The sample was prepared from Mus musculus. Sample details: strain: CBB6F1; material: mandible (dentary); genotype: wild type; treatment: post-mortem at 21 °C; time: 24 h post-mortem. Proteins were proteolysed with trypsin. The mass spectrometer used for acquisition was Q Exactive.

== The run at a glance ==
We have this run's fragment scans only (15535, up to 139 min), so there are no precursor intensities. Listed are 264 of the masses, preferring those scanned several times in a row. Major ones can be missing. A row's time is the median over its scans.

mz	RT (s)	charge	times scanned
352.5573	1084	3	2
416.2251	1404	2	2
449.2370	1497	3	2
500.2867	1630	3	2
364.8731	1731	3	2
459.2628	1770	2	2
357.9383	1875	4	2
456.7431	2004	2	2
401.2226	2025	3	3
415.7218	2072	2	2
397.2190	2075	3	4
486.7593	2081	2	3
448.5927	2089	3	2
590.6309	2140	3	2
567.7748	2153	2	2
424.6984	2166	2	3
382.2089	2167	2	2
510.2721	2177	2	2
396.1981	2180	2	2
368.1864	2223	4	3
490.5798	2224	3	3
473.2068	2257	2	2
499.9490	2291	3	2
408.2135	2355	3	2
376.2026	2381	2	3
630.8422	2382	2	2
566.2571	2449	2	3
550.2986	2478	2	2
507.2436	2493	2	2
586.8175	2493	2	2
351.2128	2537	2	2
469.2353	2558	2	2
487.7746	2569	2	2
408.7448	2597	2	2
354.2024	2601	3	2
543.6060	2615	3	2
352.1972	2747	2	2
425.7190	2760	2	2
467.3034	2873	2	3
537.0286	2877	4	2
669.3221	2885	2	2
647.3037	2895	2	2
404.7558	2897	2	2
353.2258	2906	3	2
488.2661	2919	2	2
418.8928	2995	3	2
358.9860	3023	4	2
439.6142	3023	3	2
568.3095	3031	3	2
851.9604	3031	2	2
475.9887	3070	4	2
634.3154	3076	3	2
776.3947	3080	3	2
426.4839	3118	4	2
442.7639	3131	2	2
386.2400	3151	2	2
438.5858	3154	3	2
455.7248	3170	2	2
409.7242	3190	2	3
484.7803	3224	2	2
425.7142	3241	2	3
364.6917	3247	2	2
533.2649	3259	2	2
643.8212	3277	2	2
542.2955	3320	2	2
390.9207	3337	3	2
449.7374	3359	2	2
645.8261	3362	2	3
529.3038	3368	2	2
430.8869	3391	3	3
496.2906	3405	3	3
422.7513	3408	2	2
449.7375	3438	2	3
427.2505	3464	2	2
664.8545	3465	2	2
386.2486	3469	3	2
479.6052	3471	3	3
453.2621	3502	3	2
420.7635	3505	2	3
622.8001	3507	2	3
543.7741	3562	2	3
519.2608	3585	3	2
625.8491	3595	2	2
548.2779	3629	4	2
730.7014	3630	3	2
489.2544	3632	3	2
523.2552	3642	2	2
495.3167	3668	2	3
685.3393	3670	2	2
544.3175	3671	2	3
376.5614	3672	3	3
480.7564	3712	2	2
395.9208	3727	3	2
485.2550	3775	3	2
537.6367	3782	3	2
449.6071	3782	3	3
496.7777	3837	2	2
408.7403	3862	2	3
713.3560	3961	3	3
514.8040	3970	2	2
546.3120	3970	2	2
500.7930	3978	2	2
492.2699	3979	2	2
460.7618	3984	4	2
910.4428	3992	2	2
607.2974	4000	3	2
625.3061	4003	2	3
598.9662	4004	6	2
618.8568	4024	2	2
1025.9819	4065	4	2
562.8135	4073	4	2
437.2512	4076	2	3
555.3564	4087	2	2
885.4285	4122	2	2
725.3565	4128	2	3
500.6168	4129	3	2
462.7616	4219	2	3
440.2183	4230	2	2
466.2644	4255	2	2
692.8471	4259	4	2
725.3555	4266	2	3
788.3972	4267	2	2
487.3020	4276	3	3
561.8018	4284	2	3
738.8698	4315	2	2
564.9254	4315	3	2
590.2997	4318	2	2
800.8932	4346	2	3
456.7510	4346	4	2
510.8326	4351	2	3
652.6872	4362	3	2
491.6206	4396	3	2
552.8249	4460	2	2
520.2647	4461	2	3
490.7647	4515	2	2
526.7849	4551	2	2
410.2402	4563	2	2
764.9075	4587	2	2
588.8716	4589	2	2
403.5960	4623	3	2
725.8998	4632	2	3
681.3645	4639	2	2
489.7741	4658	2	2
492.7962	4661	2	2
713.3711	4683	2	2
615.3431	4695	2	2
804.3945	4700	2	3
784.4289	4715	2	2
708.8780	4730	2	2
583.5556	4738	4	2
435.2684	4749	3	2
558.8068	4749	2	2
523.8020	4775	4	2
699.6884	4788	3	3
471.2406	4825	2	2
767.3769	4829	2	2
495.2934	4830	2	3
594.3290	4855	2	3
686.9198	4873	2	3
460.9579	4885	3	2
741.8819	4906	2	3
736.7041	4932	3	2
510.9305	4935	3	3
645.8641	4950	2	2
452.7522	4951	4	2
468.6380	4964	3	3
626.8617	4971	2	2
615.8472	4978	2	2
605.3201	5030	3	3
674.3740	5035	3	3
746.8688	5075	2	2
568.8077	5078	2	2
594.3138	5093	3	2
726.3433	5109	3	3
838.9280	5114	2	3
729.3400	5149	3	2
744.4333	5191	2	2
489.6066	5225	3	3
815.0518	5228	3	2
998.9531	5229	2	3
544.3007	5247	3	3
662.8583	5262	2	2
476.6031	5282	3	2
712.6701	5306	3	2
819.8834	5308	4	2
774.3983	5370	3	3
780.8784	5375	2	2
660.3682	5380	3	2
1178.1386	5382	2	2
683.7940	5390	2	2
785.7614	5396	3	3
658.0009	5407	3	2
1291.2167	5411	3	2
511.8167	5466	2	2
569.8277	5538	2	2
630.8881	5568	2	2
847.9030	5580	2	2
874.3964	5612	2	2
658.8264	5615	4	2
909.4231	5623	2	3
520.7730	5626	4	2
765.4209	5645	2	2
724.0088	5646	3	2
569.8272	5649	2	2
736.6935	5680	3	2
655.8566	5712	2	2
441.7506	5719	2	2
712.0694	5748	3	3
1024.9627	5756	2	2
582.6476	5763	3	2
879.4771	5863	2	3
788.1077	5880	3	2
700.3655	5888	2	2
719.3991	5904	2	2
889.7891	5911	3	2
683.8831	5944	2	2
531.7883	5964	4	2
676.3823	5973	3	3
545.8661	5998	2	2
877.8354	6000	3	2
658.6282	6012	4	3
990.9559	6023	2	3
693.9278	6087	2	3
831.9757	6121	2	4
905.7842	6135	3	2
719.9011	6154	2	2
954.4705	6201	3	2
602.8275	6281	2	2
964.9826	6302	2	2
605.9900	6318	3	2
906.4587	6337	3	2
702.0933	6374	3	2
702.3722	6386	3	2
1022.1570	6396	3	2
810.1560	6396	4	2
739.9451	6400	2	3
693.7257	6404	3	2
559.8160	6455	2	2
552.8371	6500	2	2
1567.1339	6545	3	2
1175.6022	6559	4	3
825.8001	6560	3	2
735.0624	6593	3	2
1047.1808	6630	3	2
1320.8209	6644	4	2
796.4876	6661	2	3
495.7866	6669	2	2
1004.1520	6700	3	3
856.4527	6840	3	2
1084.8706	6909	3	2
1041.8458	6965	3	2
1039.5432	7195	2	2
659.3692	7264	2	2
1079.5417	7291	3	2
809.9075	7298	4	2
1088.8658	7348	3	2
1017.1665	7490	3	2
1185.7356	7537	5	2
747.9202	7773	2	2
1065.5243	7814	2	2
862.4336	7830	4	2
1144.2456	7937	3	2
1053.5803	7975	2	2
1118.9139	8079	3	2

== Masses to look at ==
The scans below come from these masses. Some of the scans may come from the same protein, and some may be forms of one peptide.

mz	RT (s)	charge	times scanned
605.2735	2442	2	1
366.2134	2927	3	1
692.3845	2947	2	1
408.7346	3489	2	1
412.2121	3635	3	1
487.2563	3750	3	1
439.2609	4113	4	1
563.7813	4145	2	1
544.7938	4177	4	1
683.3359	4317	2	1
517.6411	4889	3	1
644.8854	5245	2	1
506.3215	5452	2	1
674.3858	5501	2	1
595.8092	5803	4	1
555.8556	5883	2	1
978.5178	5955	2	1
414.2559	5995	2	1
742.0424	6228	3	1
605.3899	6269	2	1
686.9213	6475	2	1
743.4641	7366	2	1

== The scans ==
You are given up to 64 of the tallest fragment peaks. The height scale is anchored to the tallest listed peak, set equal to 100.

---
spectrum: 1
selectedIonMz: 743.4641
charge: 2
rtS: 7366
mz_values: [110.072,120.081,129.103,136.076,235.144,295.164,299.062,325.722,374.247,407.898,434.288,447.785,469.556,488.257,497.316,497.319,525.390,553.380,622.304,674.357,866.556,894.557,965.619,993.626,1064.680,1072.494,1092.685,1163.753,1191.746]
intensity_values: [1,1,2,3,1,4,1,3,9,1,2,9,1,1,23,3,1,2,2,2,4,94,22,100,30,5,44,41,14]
Fragment assignments: 120.081 = immonium F | 136.076 = immonium Y | 295.164 = y2 | 325.722 = b6++ | 374.247 = b7++ | 447.785 = b8++ | 497.316 = b9++ | 525.390 = a5 | 553.380 = b5 | 866.556 = a8 | 894.557 = b8 | 993.626 = b9 | 1092.685 = b10 | 1191.746 = b11
Sequences that fit:
1. ILRVAPPFVVVYL (near certain)
Source protein: Cytochrome b-c1 complex subunit 8 (Uqcrq, Q9CQ69)

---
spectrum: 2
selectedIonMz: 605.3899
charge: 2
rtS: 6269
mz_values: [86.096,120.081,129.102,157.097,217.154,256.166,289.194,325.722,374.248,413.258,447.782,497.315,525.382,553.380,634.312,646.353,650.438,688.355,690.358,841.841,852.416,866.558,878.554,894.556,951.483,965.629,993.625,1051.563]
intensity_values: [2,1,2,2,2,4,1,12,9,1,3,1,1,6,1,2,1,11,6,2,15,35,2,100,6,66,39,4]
Against scan 1, this peptide measures about 276.15 Da lighter. Shared peaks include scan 1's b5, b6++, b7++, b8, b8++, b9 and b9++.
Fragment assignments: 86.096 = immonium L/I | 120.081 = immonium F | 217.154 = y2 | 325.722 = b6++ | 374.248 = b7++ | 447.782 = b8++ | 497.315 = b9++ | 553.380 = b5 | 650.438 = b6 | 866.558 = a8 | 894.556 = b8 | 965.629 = a9 | 993.625 = b9
Sequences that fit:
1. ILRVAPPFVVV (near certain)
Source protein: Cytochrome b-c1 complex subunit 8 (Uqcrq, Q9CQ69)

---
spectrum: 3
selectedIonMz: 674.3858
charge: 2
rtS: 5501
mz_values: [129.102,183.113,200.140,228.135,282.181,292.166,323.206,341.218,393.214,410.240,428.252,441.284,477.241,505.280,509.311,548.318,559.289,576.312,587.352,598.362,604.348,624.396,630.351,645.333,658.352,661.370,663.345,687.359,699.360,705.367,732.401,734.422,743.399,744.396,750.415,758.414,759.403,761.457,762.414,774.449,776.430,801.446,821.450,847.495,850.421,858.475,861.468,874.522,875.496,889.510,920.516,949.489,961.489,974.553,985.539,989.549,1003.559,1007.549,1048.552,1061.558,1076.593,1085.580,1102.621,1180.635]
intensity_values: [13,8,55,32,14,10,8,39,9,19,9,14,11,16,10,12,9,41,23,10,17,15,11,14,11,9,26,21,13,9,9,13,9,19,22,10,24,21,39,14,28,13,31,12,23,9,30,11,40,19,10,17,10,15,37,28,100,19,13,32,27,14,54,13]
Fragment assignments: 200.140 = a2 | 228.135 = b2 | 292.166 = int(YK) | 323.206 = b3-H2O | 341.218 = b3 | 410.240 = b4-H2O | 428.252 = b4 | 441.284 = int(KNVV) | 505.280 = int(YKNV) | 509.311 = b5-H2O | 587.352 = y6 | 598.362 = b6 | 743.399 = b7-H2O | 744.396 = b7-NH3 | 750.415 = y7 | 821.450 = y8 | 889.510 = b8 | 920.516 = y9 | 985.539 = b9-H2O | 989.549 = y10-H2O | 1003.559 = b9 | 1007.549 = y10 | 1102.621 = b10
Sequences that fit:
1. NLLSVAYKNVVGA (near certain)
Source protein: 14-3-3 protein gamma (Ywhag, P61982) (or a close relative)

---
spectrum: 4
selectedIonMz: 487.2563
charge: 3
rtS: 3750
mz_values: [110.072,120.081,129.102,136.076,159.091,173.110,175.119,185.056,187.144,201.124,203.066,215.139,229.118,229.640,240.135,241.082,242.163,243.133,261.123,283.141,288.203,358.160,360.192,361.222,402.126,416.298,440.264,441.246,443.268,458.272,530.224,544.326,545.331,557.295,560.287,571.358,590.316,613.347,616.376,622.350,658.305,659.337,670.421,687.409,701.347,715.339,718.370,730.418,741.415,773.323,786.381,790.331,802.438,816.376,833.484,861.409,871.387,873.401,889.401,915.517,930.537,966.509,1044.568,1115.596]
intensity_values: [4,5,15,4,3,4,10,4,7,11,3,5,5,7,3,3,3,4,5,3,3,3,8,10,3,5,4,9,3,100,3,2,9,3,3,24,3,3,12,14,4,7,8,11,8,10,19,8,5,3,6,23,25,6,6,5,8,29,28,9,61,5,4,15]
Fragment assignments: 136.076 = immonium Y | 175.119 = y1 | 203.066 = a2 | 229.640 = y4++ | 261.123 = int(PY) | 360.192 = int(PYV) | 361.222 = y3 | 402.126 = b4 | 440.264 = y4-H2O | 441.246 = y4-NH3 | 458.272 = y4 | 530.224 = b5 | 571.358 = y5 | 670.421 = y6 | 773.323 = b7-NH3 | 790.331 = b7 | 833.484 = y7 | 861.409 = a8 | 871.387 = b8-H2O | 889.401 = b8 | 930.537 = y8
Sequences that fit:
1. DDNGKPYVLPSVR (near certain)
Source protein: Aspartate aminotransferase, mitochondrial (Got2, P05202)

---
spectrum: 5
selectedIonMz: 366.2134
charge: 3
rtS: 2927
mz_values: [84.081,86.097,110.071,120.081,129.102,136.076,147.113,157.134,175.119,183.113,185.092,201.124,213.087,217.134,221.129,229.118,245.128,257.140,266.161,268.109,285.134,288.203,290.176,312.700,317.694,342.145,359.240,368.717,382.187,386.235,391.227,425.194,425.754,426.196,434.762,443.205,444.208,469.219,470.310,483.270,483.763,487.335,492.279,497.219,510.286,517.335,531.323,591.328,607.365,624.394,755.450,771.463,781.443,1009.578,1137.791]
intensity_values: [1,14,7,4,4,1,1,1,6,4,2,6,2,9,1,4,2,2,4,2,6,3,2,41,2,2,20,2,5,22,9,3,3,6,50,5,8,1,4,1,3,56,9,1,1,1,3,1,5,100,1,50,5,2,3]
Fragment assignments: 84.081 = immonium K-NH3 | 86.097 = immonium L/I | 110.071 = immonium H | 120.081 = immonium F | 175.119 = y1 | 185.092 = int(DP-CO) | 201.124 = a2 | 213.087 = int(DP) | 217.134 = int(PF-CO) | 229.118 = b2 | 245.128 = int(PF) | 257.140 = int(FH-CO) | 266.161 = int(HK) | 285.134 = int(FH) | 288.203 = y2 | 290.176 = y7+++ | 312.700 = y5++ | 359.240 = y3 | 382.187 = int(PFH) | 386.235 = y6++ | 434.762 = y7++ | 470.310 = y4-NH3 | 483.270 = y8-H2O++ | 483.763 = y8-NH3++ | 487.335 = y4 | 492.279 = y8++ | 510.286 = int(PFHK) | 607.365 = y5-NH3 | 624.394 = y5 | 771.463 = y6
Sequences that fit:
1. IDPFHKAIR (near certain)
Source protein: Large ribosomal subunit protein eL15 (Rpl15, Q9CZM2)

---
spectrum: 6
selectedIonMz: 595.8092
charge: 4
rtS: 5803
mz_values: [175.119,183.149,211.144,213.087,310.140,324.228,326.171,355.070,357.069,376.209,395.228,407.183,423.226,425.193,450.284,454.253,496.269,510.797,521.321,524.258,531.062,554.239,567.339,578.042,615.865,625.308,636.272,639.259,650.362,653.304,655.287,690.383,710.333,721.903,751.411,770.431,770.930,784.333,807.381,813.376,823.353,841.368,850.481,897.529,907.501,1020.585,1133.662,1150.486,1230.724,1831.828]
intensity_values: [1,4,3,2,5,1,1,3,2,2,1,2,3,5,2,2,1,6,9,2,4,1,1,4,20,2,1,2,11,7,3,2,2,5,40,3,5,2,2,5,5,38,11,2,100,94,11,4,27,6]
Fragment assignments: 175.119 = y1 | 183.149 = int(PI-CO) | 211.144 = int(PI) | 213.087 = int(PD) | 310.140 = int(PPD) | 324.228 = int(PIL) | 326.171 = int(DPI) | 376.209 = y6++ | 407.183 = b3-H2O | 423.226 = int(PDPI) | 425.193 = b3 | 450.284 = y3 | 454.253 = y8++ | 496.269 = a4 | 510.797 = y9++ | 521.321 = y4 | 524.258 = b4 | 567.339 = y10++ | 615.865 = y11++ | 625.308 = a5 | 650.362 = y5 | 653.304 = b5 | 721.903 = y13++ | 751.411 = y6 | 770.431 = y14++ | 813.376 = a7 | 823.353 = b7-H2O | 841.368 = b7 | 850.481 = y7 | 907.501 = y8 | 1020.585 = y9 | 1133.662 = y10 | 1230.724 = y11
Sequences that fit:
1. WTHVEMGPPDPILGVTEAFKR (near certain)
Source protein: Aspartate aminotransferase, mitochondrial (Got2, P05202)

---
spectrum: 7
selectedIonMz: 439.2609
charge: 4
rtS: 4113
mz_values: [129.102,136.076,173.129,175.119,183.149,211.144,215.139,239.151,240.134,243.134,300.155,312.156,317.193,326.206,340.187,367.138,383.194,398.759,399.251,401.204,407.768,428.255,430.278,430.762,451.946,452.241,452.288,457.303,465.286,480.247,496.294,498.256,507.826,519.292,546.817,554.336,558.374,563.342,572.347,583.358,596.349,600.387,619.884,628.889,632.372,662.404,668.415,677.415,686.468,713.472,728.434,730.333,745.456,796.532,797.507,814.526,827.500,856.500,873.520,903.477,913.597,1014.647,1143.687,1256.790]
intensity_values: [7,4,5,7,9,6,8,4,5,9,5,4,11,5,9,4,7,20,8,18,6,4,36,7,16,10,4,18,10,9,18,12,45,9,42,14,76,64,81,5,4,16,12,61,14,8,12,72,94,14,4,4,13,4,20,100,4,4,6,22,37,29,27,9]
Fragment assignments: 175.119 = y1 | 183.149 = int(PL-CO) | 211.144 = int(PL) | 215.139 = a2 | 243.134 = b2 | 300.155 = b3 | 317.193 = y3 | 340.187 = int(PLE) | 383.194 = b4-H2O | 399.251 = y7-NH3++ | 401.204 = b4 | 407.768 = y7++ | 430.278 = y4 | 451.946 = y12+++ | 457.303 = y8++ | 480.247 = b5-H2O | 498.256 = b5 | 507.826 = y9++ | 558.374 = y5 | 563.342 = y10-H2O++ | 572.347 = y10++ | 619.884 = y11-H2O++ | 628.889 = y11++ | 668.415 = y12-H2O++ | 677.415 = y12++ | 686.468 = y6 | 797.507 = y7-NH3 | 814.526 = y7 | 913.597 = y8 | 1014.647 = y9 | 1143.687 = y10
Sequences that fit:
1. IEGTPLETVQKKLAAR (near certain)
Source protein: NADH dehydrogenase [ubiquinone] 1 beta subcomplex subunit 3 (Ndufb3, Q9CQZ6)

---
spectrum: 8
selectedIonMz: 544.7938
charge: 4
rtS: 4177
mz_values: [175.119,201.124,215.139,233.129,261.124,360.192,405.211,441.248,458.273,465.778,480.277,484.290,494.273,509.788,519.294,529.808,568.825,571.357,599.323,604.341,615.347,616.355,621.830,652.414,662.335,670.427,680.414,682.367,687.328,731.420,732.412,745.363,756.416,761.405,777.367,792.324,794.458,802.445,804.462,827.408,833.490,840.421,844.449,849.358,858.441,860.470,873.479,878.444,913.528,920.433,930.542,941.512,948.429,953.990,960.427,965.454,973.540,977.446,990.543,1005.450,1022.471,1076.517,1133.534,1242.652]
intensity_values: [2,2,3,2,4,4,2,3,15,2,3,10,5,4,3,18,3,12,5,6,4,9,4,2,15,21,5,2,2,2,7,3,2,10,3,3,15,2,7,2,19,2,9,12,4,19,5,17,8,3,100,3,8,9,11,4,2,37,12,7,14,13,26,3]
Against scan 4, the neutral mass is about 716.40 Da heavier. Shared peaks include that scan's y1, y4, y5, y6, y7 and y8.
Fragment assignments: 175.119 = y1 | 360.192 = int(PYV) | 441.248 = y4-NH3 | 458.273 = y4 | 465.778 = y8++ | 571.357 = y5 | 652.414 = y6-H2O | 670.427 = y6 | 745.363 = b14-NH3++ | 833.490 = y7 | 930.542 = y8 | 953.990 = y17++
Sequences that fit:
1. LGVGAYRDDNGKPYVLPSVR (very likely)
Source protein: Aspartate aminotransferase, mitochondrial (Got2, P05202)

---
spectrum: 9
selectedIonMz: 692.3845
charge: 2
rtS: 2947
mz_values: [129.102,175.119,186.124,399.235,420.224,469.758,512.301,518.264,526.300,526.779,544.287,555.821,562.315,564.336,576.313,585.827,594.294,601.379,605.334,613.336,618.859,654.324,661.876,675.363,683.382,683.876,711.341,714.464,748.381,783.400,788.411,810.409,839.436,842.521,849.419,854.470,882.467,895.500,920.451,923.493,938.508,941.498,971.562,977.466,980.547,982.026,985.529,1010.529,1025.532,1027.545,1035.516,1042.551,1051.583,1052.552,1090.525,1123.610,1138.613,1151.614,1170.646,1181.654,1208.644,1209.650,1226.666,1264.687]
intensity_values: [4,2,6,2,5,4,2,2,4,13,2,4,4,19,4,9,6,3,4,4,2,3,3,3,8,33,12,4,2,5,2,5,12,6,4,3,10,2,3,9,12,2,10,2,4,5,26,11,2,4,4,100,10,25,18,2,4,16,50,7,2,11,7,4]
Fragment assignments: 175.119 = y1 | 555.821 = y9-NH3++ | 564.336 = y9++ | 601.379 = y5 | 605.334 = b10++ | 613.336 = y10-NH3++ | 683.382 = p-H2O++ | 683.876 = p-NH3++ | 714.464 = y6 | 783.400 = b6 | 842.521 = y7 | 854.470 = a7 | 882.467 = b7 | 971.562 = y8 | 1010.529 = b8 | 1138.613 = b9 | 1209.650 = b10
Sequences that fit:
1. (+42.01)-VDREQLVQKAR (very likely)
Source protein: 14-3-3 protein gamma (Ywhag, P61982)

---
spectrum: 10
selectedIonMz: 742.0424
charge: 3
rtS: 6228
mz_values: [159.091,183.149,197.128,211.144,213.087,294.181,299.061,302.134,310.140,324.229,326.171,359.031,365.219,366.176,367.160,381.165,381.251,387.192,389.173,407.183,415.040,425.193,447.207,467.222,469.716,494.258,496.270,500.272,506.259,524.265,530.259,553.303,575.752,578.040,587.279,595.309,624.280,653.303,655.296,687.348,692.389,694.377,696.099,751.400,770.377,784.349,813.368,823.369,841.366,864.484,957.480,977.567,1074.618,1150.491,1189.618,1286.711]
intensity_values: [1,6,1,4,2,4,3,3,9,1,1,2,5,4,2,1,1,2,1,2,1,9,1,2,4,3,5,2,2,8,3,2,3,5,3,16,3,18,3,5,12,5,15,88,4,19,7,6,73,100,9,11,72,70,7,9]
Compared with scan 6, this peptide measures about 156.10 Da lighter. Shared peaks include that scan's b3, b4, b5 and b7. Moved by the same mass: that scan's y3 to 294.181 (y2 here), y4 to 365.219 (y3 here), y5 to 494.258 (y4 here), y6 to 595.309 (y5 here), y7 to 694.377 (y6 here).
Fragment assignments: 159.091 = immonium W | 183.149 = int(PI-CO) | 211.144 = int(PI) | 213.087 = int(PD) | 294.181 = y2 | 302.134 = int(TEA) | 310.140 = int(PPD) | 324.229 = int(PIL) | 326.171 = int(DPI) | 365.219 = y3 | 366.176 = int(HVE) | 367.160 = int(GPPD) | 381.251 = int(PILG) | 407.183 = b3-H2O | 425.193 = b3 | 467.222 = int(THVE) | 469.716 = b8++ | 494.258 = y4 | 496.270 = a4 | 524.265 = b4 | 575.752 = b10++ | 595.309 = y5 | 624.280 = b11++ | 653.303 = b5 | 692.389 = y13++ | 694.377 = y6 | 751.400 = y7 | 784.349 = b6 | 813.368 = a7 | 841.366 = b7 | 864.484 = y8 | 977.567 = y9 | 1074.618 = y10 | 1150.491 = b10 | 1286.711 = y12
Sequences that fit:
1. WTHVEMGPPDPILGVTEAFK (near certain)
Source protein: Aspartate aminotransferase, mitochondrial (Got2, P05202)

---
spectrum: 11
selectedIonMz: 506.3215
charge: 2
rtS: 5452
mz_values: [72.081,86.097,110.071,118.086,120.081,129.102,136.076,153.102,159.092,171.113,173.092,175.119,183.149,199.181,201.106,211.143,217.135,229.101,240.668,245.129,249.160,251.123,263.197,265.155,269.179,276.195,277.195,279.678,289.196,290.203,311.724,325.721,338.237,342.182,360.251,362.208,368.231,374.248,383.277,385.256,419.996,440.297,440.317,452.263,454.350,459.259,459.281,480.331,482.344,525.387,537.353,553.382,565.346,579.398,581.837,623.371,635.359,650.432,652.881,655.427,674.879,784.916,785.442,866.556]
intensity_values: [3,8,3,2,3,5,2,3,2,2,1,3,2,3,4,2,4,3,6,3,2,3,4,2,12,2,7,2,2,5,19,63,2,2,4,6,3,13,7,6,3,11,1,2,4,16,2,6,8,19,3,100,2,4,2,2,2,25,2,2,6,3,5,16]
Compared with scan 2, the neutral mass is about 198.14 Da lighter. Shared peaks include scan 2's b5, b6, b6++ and b7++.
Fragment assignments: 72.081 = immonium V | 86.097 = immonium L/I | 118.086 = y1 | 120.081 = immonium F | 171.113 = int(VA) | 199.181 = a2 | 217.135 = int(PF-CO) | 245.129 = int(PF) | 265.155 = y2 | 277.195 = b5++ | 325.721 = b6++ | 342.182 = int(PPF) | 362.208 = y3 | 374.248 = b7++ | 383.277 = b3 | 440.297 = int(LRVA) | 454.350 = a4 | 459.259 = y4 | 482.344 = b4 | 525.387 = a5 | 553.382 = b5 | 650.432 = b6
Sequences that fit:
1. ILRVAPPFV (near certain)
Source protein: Cytochrome b-c1 complex subunit 8 (Uqcrq, Q9CQ69)

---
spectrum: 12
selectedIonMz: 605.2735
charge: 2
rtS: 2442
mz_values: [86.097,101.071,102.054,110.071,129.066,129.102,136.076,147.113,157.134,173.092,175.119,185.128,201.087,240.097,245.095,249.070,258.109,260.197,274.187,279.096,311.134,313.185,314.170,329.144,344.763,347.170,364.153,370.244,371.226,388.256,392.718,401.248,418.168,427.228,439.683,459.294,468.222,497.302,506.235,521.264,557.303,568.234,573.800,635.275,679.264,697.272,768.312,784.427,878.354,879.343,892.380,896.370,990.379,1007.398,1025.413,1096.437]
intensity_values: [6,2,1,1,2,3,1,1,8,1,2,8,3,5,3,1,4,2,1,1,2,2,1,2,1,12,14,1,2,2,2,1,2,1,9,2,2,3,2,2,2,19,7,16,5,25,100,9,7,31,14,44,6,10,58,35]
Fragment assignments: 86.097 = immonium L/I | 101.071 = immonium Q | 102.054 = immonium E | 136.076 = immonium Y | 157.134 = a2 | 173.092 = int(AE-CO) | 185.128 = b2 | 201.087 = int(AE) | 240.097 = int(EQ-H2O) | 249.070 = y2 | 258.109 = int(EQ) | 279.096 = int(YD) | 311.134 = int(AEQ-H2O) | 314.170 = b3 | 329.144 = int(AEQ) | 439.683 = y7-H2O++ | 568.234 = y4 | 679.264 = y5-H2O | 697.272 = y5 | 768.312 = y6 | 878.354 = y7-H2O | 879.343 = y7-NH3 | 896.370 = y7 | 1007.398 = y8-H2O | 1025.413 = y8
Sequences that fit:
1. LAEQAERYDD (near certain)
Source protein: 14-3-3 protein gamma (Ywhag, P61982) (or a close relative)

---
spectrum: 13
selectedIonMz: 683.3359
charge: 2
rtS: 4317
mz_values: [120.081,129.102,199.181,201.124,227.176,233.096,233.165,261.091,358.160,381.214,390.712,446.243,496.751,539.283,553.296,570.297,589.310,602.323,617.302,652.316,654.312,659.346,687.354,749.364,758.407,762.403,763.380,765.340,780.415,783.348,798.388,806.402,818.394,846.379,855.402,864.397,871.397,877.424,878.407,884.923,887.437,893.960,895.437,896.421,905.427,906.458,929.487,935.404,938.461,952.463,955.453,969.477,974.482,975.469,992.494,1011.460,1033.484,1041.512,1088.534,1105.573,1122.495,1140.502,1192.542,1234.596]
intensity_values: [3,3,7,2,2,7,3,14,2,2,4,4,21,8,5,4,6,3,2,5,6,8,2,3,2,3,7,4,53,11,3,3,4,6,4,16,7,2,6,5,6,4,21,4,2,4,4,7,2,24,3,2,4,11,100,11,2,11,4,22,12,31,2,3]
Fragment assignments: 129.102 = y1-H2O | 233.096 = a2 | 261.091 = b2 | 390.712 = y5++ | 496.751 = y7++ | 553.296 = y8++ | 763.380 = y5-NH3 | 780.415 = y5 | 877.424 = y6-H2O | 878.407 = y6-NH3 | 895.437 = y6 | 905.427 = b7 | 974.482 = y7-H2O | 975.469 = y7-NH3 | 992.494 = y7 | 1033.484 = b8 | 1088.534 = y8-NH3 | 1105.573 = y8
Sequences that fit:
1. MELPDYRQWK (near certain)
Source protein: NADH dehydrogenase [ubiquinone] 1 beta subcomplex subunit 3 (Ndufb3, Q9CQZ6)

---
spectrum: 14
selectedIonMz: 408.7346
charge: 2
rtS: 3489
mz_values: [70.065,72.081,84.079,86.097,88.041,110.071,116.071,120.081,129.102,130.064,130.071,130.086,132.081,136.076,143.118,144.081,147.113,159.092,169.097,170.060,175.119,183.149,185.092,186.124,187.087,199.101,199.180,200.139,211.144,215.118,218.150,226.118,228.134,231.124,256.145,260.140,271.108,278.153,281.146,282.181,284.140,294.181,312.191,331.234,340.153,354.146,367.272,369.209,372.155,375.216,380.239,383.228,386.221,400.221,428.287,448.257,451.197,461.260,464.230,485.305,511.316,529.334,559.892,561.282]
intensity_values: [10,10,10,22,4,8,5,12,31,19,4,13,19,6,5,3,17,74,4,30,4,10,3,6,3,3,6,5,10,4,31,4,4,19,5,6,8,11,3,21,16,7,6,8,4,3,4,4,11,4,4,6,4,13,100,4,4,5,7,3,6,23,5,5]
Fragment assignments: 70.065 = immonium P | 86.097 = immonium L/I | 129.102 = y1-H2O | 130.086 = y1-NH3 | 147.113 = y1 | 159.092 = immonium W | 183.149 = int(PL-CO) | 200.139 = y2-H2O | 211.144 = int(PL) | 218.150 = y2 | 260.140 = a2 | 282.181 = int(PLA) | 294.181 = int(TPL-H2O) | 312.191 = int(TPL) | 331.234 = y3 | 383.228 = int(TPLA) | 400.221 = p-NH3++ | 428.287 = y4 | 529.334 = y5
Sequences that fit:
1. WTTPLAK (near certain)
Source protein: Tenascin (Tnc, Q80YX1)

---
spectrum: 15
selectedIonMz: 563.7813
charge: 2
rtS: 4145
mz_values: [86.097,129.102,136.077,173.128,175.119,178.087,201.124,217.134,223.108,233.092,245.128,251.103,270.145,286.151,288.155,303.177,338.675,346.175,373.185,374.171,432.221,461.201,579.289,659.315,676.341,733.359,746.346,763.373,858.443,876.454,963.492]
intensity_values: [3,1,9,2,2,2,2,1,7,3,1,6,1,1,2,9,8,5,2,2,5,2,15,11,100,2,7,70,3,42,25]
Fragment assignments: 86.097 = immonium L/I | 136.077 = immonium Y | 173.128 = int(SL-CO) | 175.119 = y1 | 201.124 = int(SL) | 217.134 = int(PF-CO) | 223.108 = a2 | 233.092 = b2-H2O | 245.128 = int(PF) | 251.103 = b2 | 270.145 = int(SLS-H2O) | 286.151 = y2-NH3 | 288.155 = int(SLS) | 303.177 = y2 | 338.675 = y5++ | 346.175 = b3-H2O | 373.185 = y6-H2O++ | 374.171 = int(PFE) | 432.221 = y3 | 461.201 = int(SPFE) | 579.289 = y4 | 659.315 = y5-NH3 | 676.341 = y5 | 746.346 = y6-NH3 | 763.373 = y6 | 858.443 = y7-H2O | 876.454 = y7 | 963.492 = y8
Sequences that fit:
1. YSLSPFEQR (near certain)
Source protein: Cytochrome b-c1 complex subunit 8 (Uqcrq, Q9CQ69)

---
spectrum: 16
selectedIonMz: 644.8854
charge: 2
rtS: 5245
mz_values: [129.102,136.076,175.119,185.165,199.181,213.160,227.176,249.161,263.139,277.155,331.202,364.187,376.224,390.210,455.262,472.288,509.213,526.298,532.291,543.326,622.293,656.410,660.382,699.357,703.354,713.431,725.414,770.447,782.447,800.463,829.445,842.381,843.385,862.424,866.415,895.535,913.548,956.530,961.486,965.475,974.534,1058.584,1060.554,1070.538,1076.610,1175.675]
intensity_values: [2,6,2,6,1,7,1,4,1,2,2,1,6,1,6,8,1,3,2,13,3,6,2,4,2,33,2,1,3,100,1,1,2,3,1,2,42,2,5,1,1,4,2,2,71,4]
Fragment assignments: 136.076 = immonium Y | 175.119 = y1 | 185.165 = a2 | 213.160 = b2 | 249.161 = int(YL-CO) | 263.139 = int(VY) | 277.155 = int(YL) | 364.187 = int(YLS) | 376.224 = b3 | 455.262 = y4-NH3 | 472.288 = y4 | 526.298 = y5-NH3 | 543.326 = y5 | 656.410 = y6 | 713.431 = y7 | 782.447 = y8-H2O | 800.463 = y8 | 895.535 = y9-H2O | 913.548 = y9 | 1076.610 = y10 | 1175.675 = y11
Sequences that fit:
1. IVYLSGIAPSIR (near certain)
Source protein: Tenascin (Tnc, Q80YX1)

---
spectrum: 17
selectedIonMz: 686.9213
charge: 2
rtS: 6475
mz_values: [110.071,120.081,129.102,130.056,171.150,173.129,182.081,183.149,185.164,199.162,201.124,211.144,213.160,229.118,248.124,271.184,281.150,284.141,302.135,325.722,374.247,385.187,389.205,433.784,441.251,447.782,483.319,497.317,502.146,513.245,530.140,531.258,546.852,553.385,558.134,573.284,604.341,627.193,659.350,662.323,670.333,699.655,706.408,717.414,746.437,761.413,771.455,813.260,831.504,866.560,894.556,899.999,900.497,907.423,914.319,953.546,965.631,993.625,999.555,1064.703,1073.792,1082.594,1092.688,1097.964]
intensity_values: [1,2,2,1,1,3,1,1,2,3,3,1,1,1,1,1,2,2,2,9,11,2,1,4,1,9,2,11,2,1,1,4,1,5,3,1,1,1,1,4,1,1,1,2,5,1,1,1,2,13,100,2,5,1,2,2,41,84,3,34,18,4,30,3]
Against scan 1, the neutral mass is about 113.09 Da lighter. The peaks in common include scan 1's b5, b6++, b7++, b8, b8++, b9, b9++ and b10. Moved by the same mass: that scan's y2 to 182.081 (y1 here).
Fragment assignments: 120.081 = immonium F | 182.081 = y1 | 281.150 = y2 | 325.722 = b6++ | 374.247 = b7++ | 441.251 = int(PPFV) | 447.782 = b8++ | 497.317 = b9++ | 546.852 = b10++ | 553.385 = b5 | 866.560 = a8 | 894.556 = b8 | 965.631 = a9 | 993.625 = b9 | 1064.703 = a10 | 1092.688 = b10
Sequences that fit:
1. ILRVAPPFVVVY (near certain)
Source protein: Cytochrome b-c1 complex subunit 8 (Uqcrq, Q9CQ69)

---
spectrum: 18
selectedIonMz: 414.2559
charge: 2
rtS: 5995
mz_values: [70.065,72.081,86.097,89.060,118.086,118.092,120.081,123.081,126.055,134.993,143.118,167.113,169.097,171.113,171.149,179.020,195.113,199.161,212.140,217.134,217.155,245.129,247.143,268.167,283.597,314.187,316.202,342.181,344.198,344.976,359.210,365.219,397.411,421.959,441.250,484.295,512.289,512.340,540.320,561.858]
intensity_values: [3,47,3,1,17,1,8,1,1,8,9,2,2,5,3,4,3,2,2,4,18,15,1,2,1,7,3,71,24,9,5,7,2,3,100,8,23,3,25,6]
Relative to scan 2, this peptide measures about 382.27 Da lighter. Recurring here: that scan's y2. Moved by the same mass: that scan's b5 to 171.113 (b2 here), b6 to 268.167 (b3 here), b8 to 512.289 (b5 here).
Fragment assignments: 70.065 = immonium P | 72.081 = immonium V | 118.086 = y1 | 120.081 = immonium F | 143.118 = a2 | 171.113 = b2 | 217.155 = y2 | 268.167 = b3 | 342.181 = int(PPF) | 344.198 = int(PFV) | 365.219 = b4 | 441.250 = int(PPFV) | 484.295 = a5 | 512.289 = b5 | 540.320 = int(PPFVV)
Sequences that fit:
1. VAPPFVVV (near certain)
Source protein: Cytochrome b-c1 complex subunit 8 (Uqcrq, Q9CQ69)

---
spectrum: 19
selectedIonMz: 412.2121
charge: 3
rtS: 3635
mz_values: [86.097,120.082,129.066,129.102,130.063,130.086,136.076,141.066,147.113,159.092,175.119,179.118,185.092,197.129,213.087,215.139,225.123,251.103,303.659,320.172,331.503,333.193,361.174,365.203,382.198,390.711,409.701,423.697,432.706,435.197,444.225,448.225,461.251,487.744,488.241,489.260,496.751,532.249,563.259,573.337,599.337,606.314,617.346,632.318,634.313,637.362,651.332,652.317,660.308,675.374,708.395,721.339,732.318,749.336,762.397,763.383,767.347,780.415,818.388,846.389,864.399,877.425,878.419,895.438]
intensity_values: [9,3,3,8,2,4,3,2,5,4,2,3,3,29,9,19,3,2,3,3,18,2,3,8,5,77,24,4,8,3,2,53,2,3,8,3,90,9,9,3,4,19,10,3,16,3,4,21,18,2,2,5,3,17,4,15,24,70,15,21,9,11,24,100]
Compared with scan 13, the neutral mass is about 131.04 Da lighter. The peaks in common include scan 13's y5, y5++, y6 and y7++.
Fragment assignments: 86.097 = immonium L/I | 129.102 = y1-H2O | 130.086 = y1-NH3 | 136.076 = immonium Y | 147.113 = y1 | 159.092 = immonium W | 185.092 = int(PD-CO) | 213.087 = int(PD) | 215.139 = a2 | 225.123 = b2-H2O | 320.172 = int(YR) | 331.503 = y7+++ | 333.193 = y2 | 382.198 = y5-NH3++ | 390.711 = y5++ | 435.197 = int(DYR) | 444.225 = y3-NH3 | 448.225 = y6++ | 461.251 = y3 | 487.744 = y7-H2O++ | 488.241 = y7-NH3++ | 496.751 = y7++ | 532.249 = int(PDYR) | 563.259 = int(DYRQ) | 617.346 = y4 | 634.313 = int(YRQW) | 660.308 = int(PDYRQ) | 763.383 = y5-NH3 | 780.415 = y5 | 846.389 = int(PDYRQW) | 877.425 = y6-H2O | 878.419 = y6-NH3 | 895.438 = y6
Sequences that fit:
1. ELPDYRQWK (near certain)
Source protein: NADH dehydrogenase [ubiquinone] 1 beta subcomplex subunit 3 (Ndufb3, Q9CQZ6)

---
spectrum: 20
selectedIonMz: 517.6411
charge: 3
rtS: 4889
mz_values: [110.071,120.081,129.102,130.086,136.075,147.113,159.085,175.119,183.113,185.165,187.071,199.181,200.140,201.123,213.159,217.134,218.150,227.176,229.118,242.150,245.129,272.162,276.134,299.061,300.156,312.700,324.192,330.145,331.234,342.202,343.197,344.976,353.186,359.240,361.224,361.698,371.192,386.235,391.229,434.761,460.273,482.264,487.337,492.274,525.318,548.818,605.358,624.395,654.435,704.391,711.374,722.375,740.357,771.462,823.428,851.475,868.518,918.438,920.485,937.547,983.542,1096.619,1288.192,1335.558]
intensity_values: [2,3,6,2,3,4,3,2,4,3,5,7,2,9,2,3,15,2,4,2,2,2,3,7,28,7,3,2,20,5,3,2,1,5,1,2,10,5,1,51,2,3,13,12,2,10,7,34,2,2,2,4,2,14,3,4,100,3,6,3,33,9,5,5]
Compared with scan 5, the neutral mass is about 454.28 Da heavier. Recurring here: that scan's y3, y4, y5, y5++, y6, y6++, y7++ and y8++.
Fragment assignments: 110.071 = immonium H | 120.081 = immonium F | 175.119 = y1 | 185.165 = int(VI-CO) | 199.181 = int(IL-CO) | 200.140 = int(KA) | 201.123 = a2 | 213.159 = int(VI) | 217.134 = int(PF-CO) | 227.176 = int(IL) | 229.118 = b2 | 245.129 = int(PF) | 312.700 = y5++ | 324.192 = b3-H2O | 342.202 = b3 | 359.240 = y3 | 386.235 = y6++ | 434.761 = y7++ | 487.337 = y4 | 492.274 = y8++ | 548.818 = y9++ | 605.358 = y10++ | 624.395 = y5 | 771.462 = y6 | 868.518 = y7 | 983.542 = y8 | 1096.619 = y9
Sequences that fit:
1. EVILIDPFHKAIR (near certain)
Source protein: Large ribosomal subunit protein eL15 (Rpl15, Q9CZM2)

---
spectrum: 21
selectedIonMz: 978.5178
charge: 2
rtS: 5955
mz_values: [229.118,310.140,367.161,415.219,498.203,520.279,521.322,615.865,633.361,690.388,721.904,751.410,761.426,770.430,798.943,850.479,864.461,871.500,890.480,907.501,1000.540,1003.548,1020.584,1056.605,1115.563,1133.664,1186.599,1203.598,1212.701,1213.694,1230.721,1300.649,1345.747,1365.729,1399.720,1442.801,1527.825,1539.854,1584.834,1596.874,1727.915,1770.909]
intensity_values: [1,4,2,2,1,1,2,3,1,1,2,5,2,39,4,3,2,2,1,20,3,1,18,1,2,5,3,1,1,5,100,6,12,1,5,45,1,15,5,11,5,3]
Compared with scan 6, this peptide measures about 424.19 Da lighter. The peaks in common include that scan's y7, y8, y9, y10, y11, y11++, y13++ and y14++. Shifted by that mass: that scan's b5 to 229.118 (b2 here).
Fragment assignments: 229.118 = b2 | 310.140 = int(PPD) | 367.161 = int(GPPD) | 520.279 = int(PPDPI) | 521.322 = y4 | 615.865 = y11++ | 633.361 = int(PPDPIL) | 721.904 = y13++ | 751.410 = y6 | 761.426 = y14-H2O++ | 770.430 = y14++ | 798.943 = y15++ | 850.479 = y7 | 864.461 = y16++ | 890.480 = y8-NH3 | 907.501 = y8 | 1020.584 = y9 | 1133.664 = y10 | 1212.701 = y11-H2O | 1213.694 = y11-NH3 | 1230.721 = y11 | 1345.747 = y12 | 1442.801 = y13 | 1539.854 = y14 | 1596.874 = y15 | 1727.915 = y16
Sequences that fit:
1. VEMGPPDPILGVTEAFKR (near certain)
Source protein: Aspartate aminotransferase, mitochondrial (Got2, P05202)

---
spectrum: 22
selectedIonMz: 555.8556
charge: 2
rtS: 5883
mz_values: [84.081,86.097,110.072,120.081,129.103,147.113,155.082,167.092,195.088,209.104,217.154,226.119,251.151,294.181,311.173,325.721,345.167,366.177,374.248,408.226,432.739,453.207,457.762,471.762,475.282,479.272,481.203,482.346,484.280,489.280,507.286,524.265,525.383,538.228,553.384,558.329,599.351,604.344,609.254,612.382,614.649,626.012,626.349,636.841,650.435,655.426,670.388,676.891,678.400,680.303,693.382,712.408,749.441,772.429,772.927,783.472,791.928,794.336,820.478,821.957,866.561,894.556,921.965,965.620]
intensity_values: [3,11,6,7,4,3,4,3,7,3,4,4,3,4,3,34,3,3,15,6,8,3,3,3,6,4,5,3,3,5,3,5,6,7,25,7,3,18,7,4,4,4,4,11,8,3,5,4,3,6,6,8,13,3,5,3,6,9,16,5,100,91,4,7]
Compared with scan 11, this peptide measures about 99.07 Da heavier. Shared peaks include that scan's b4, b5, b6, b6++ and b7++. Shifted by that mass: that scan's y1 to 217.154 (y2 here), y4 to 558.329 (y5 here).
Fragment assignments: 86.097 = immonium L/I | 120.081 = immonium F | 217.154 = y2 | 325.721 = b6++ | 374.248 = b7++ | 482.346 = b4 | 553.384 = b5 | 558.329 = y5 | 650.435 = b6 | 866.561 = a8 | 894.556 = b8
Sequences that fit:
1. ILRVAPPFVV (very likely)
Source protein: Cytochrome b-c1 complex subunit 8 (Uqcrq, Q9CQ69)

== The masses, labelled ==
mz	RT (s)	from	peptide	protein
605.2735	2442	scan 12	LAEQAERYDD	Ywhag (or a close relative)
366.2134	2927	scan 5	IDPFHKAIR	Rpl15
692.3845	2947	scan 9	(+42.01)-VDREQLVQKAR	Ywhag
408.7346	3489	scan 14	WTTPLAK	Tnc
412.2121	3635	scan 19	ELPDYRQWK	Ndufb3
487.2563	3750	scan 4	DDNGKPYVLPSVR	Got2
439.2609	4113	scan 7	IEGTPLETVQKKLAAR	Ndufb3
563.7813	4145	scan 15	YSLSPFEQR	Uqcrq
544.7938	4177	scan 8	LGVGAYRDDNGKPYVLPSVR	Got2
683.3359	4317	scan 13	MELPDYRQWK	Ndufb3
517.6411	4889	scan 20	EVILIDPFHKAIR	Rpl15
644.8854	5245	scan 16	IVYLSGIAPSIR	Tnc
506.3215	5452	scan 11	ILRVAPPFV	Uqcrq
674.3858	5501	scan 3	NLLSVAYKNVVGA	Ywhag (or a close relative)
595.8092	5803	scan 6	WTHVEMGPPDPILGVTEAFKR	Got2
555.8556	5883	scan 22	ILRVAPPFVV	Uqcrq
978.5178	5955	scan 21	VEMGPPDPILGVTEAFKR	Got2
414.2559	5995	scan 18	VAPPFVVV	Uqcrq
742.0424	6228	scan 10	WTHVEMGPPDPILGVTEAFK	Got2
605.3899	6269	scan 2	ILRVAPPFVVV	Uqcrq
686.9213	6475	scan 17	ILRVAPPFVVVY	Uqcrq
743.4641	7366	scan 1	ILRVAPPFVVVYL	Uqcrq

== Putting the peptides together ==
- Scans 1, 2, 11, 15, 17, 18 and 22: 7 peptides of Cytochrome b-c1 complex subunit 8 (Uqcrq, Q9CQ69). These scans cover residues 17-25 and 46-58 of its 82 residues.
- Scans 3, 9 and 12: 3 peptides of 14-3-3 protein gamma (Ywhag, P61982). These scans cover residues 2-22 and 43-55 of its 247 residues. 2 of the peptides could also come from a close relative.
- Scans 4, 6, 8, 10 and 21: 5 peptides of Aspartate aminotransferase, mitochondrial (Got2, P05202). These scans cover residues 33-53 and 62-81 of its 430 residues.
- Scans 5 and 20: 2 peptides of Large ribosomal subunit protein eL15 (Rpl15, Q9CZM2). These scans cover residues 131-143 of its 204 residues.
- Scans 7, 13 and 19: 3 peptides of NADH dehydrogenase [ubiquinone] 1 beta subcomplex subunit 3 (Ndufb3, Q9CQZ6). These scans cover residues 20-45 of its 104 residues.
- Scans 14 and 16: 2 peptides of Tenascin (Tnc, Q80YX1). These scans cover residues 1005-1011 and 1414-1425 of its 2110 residues.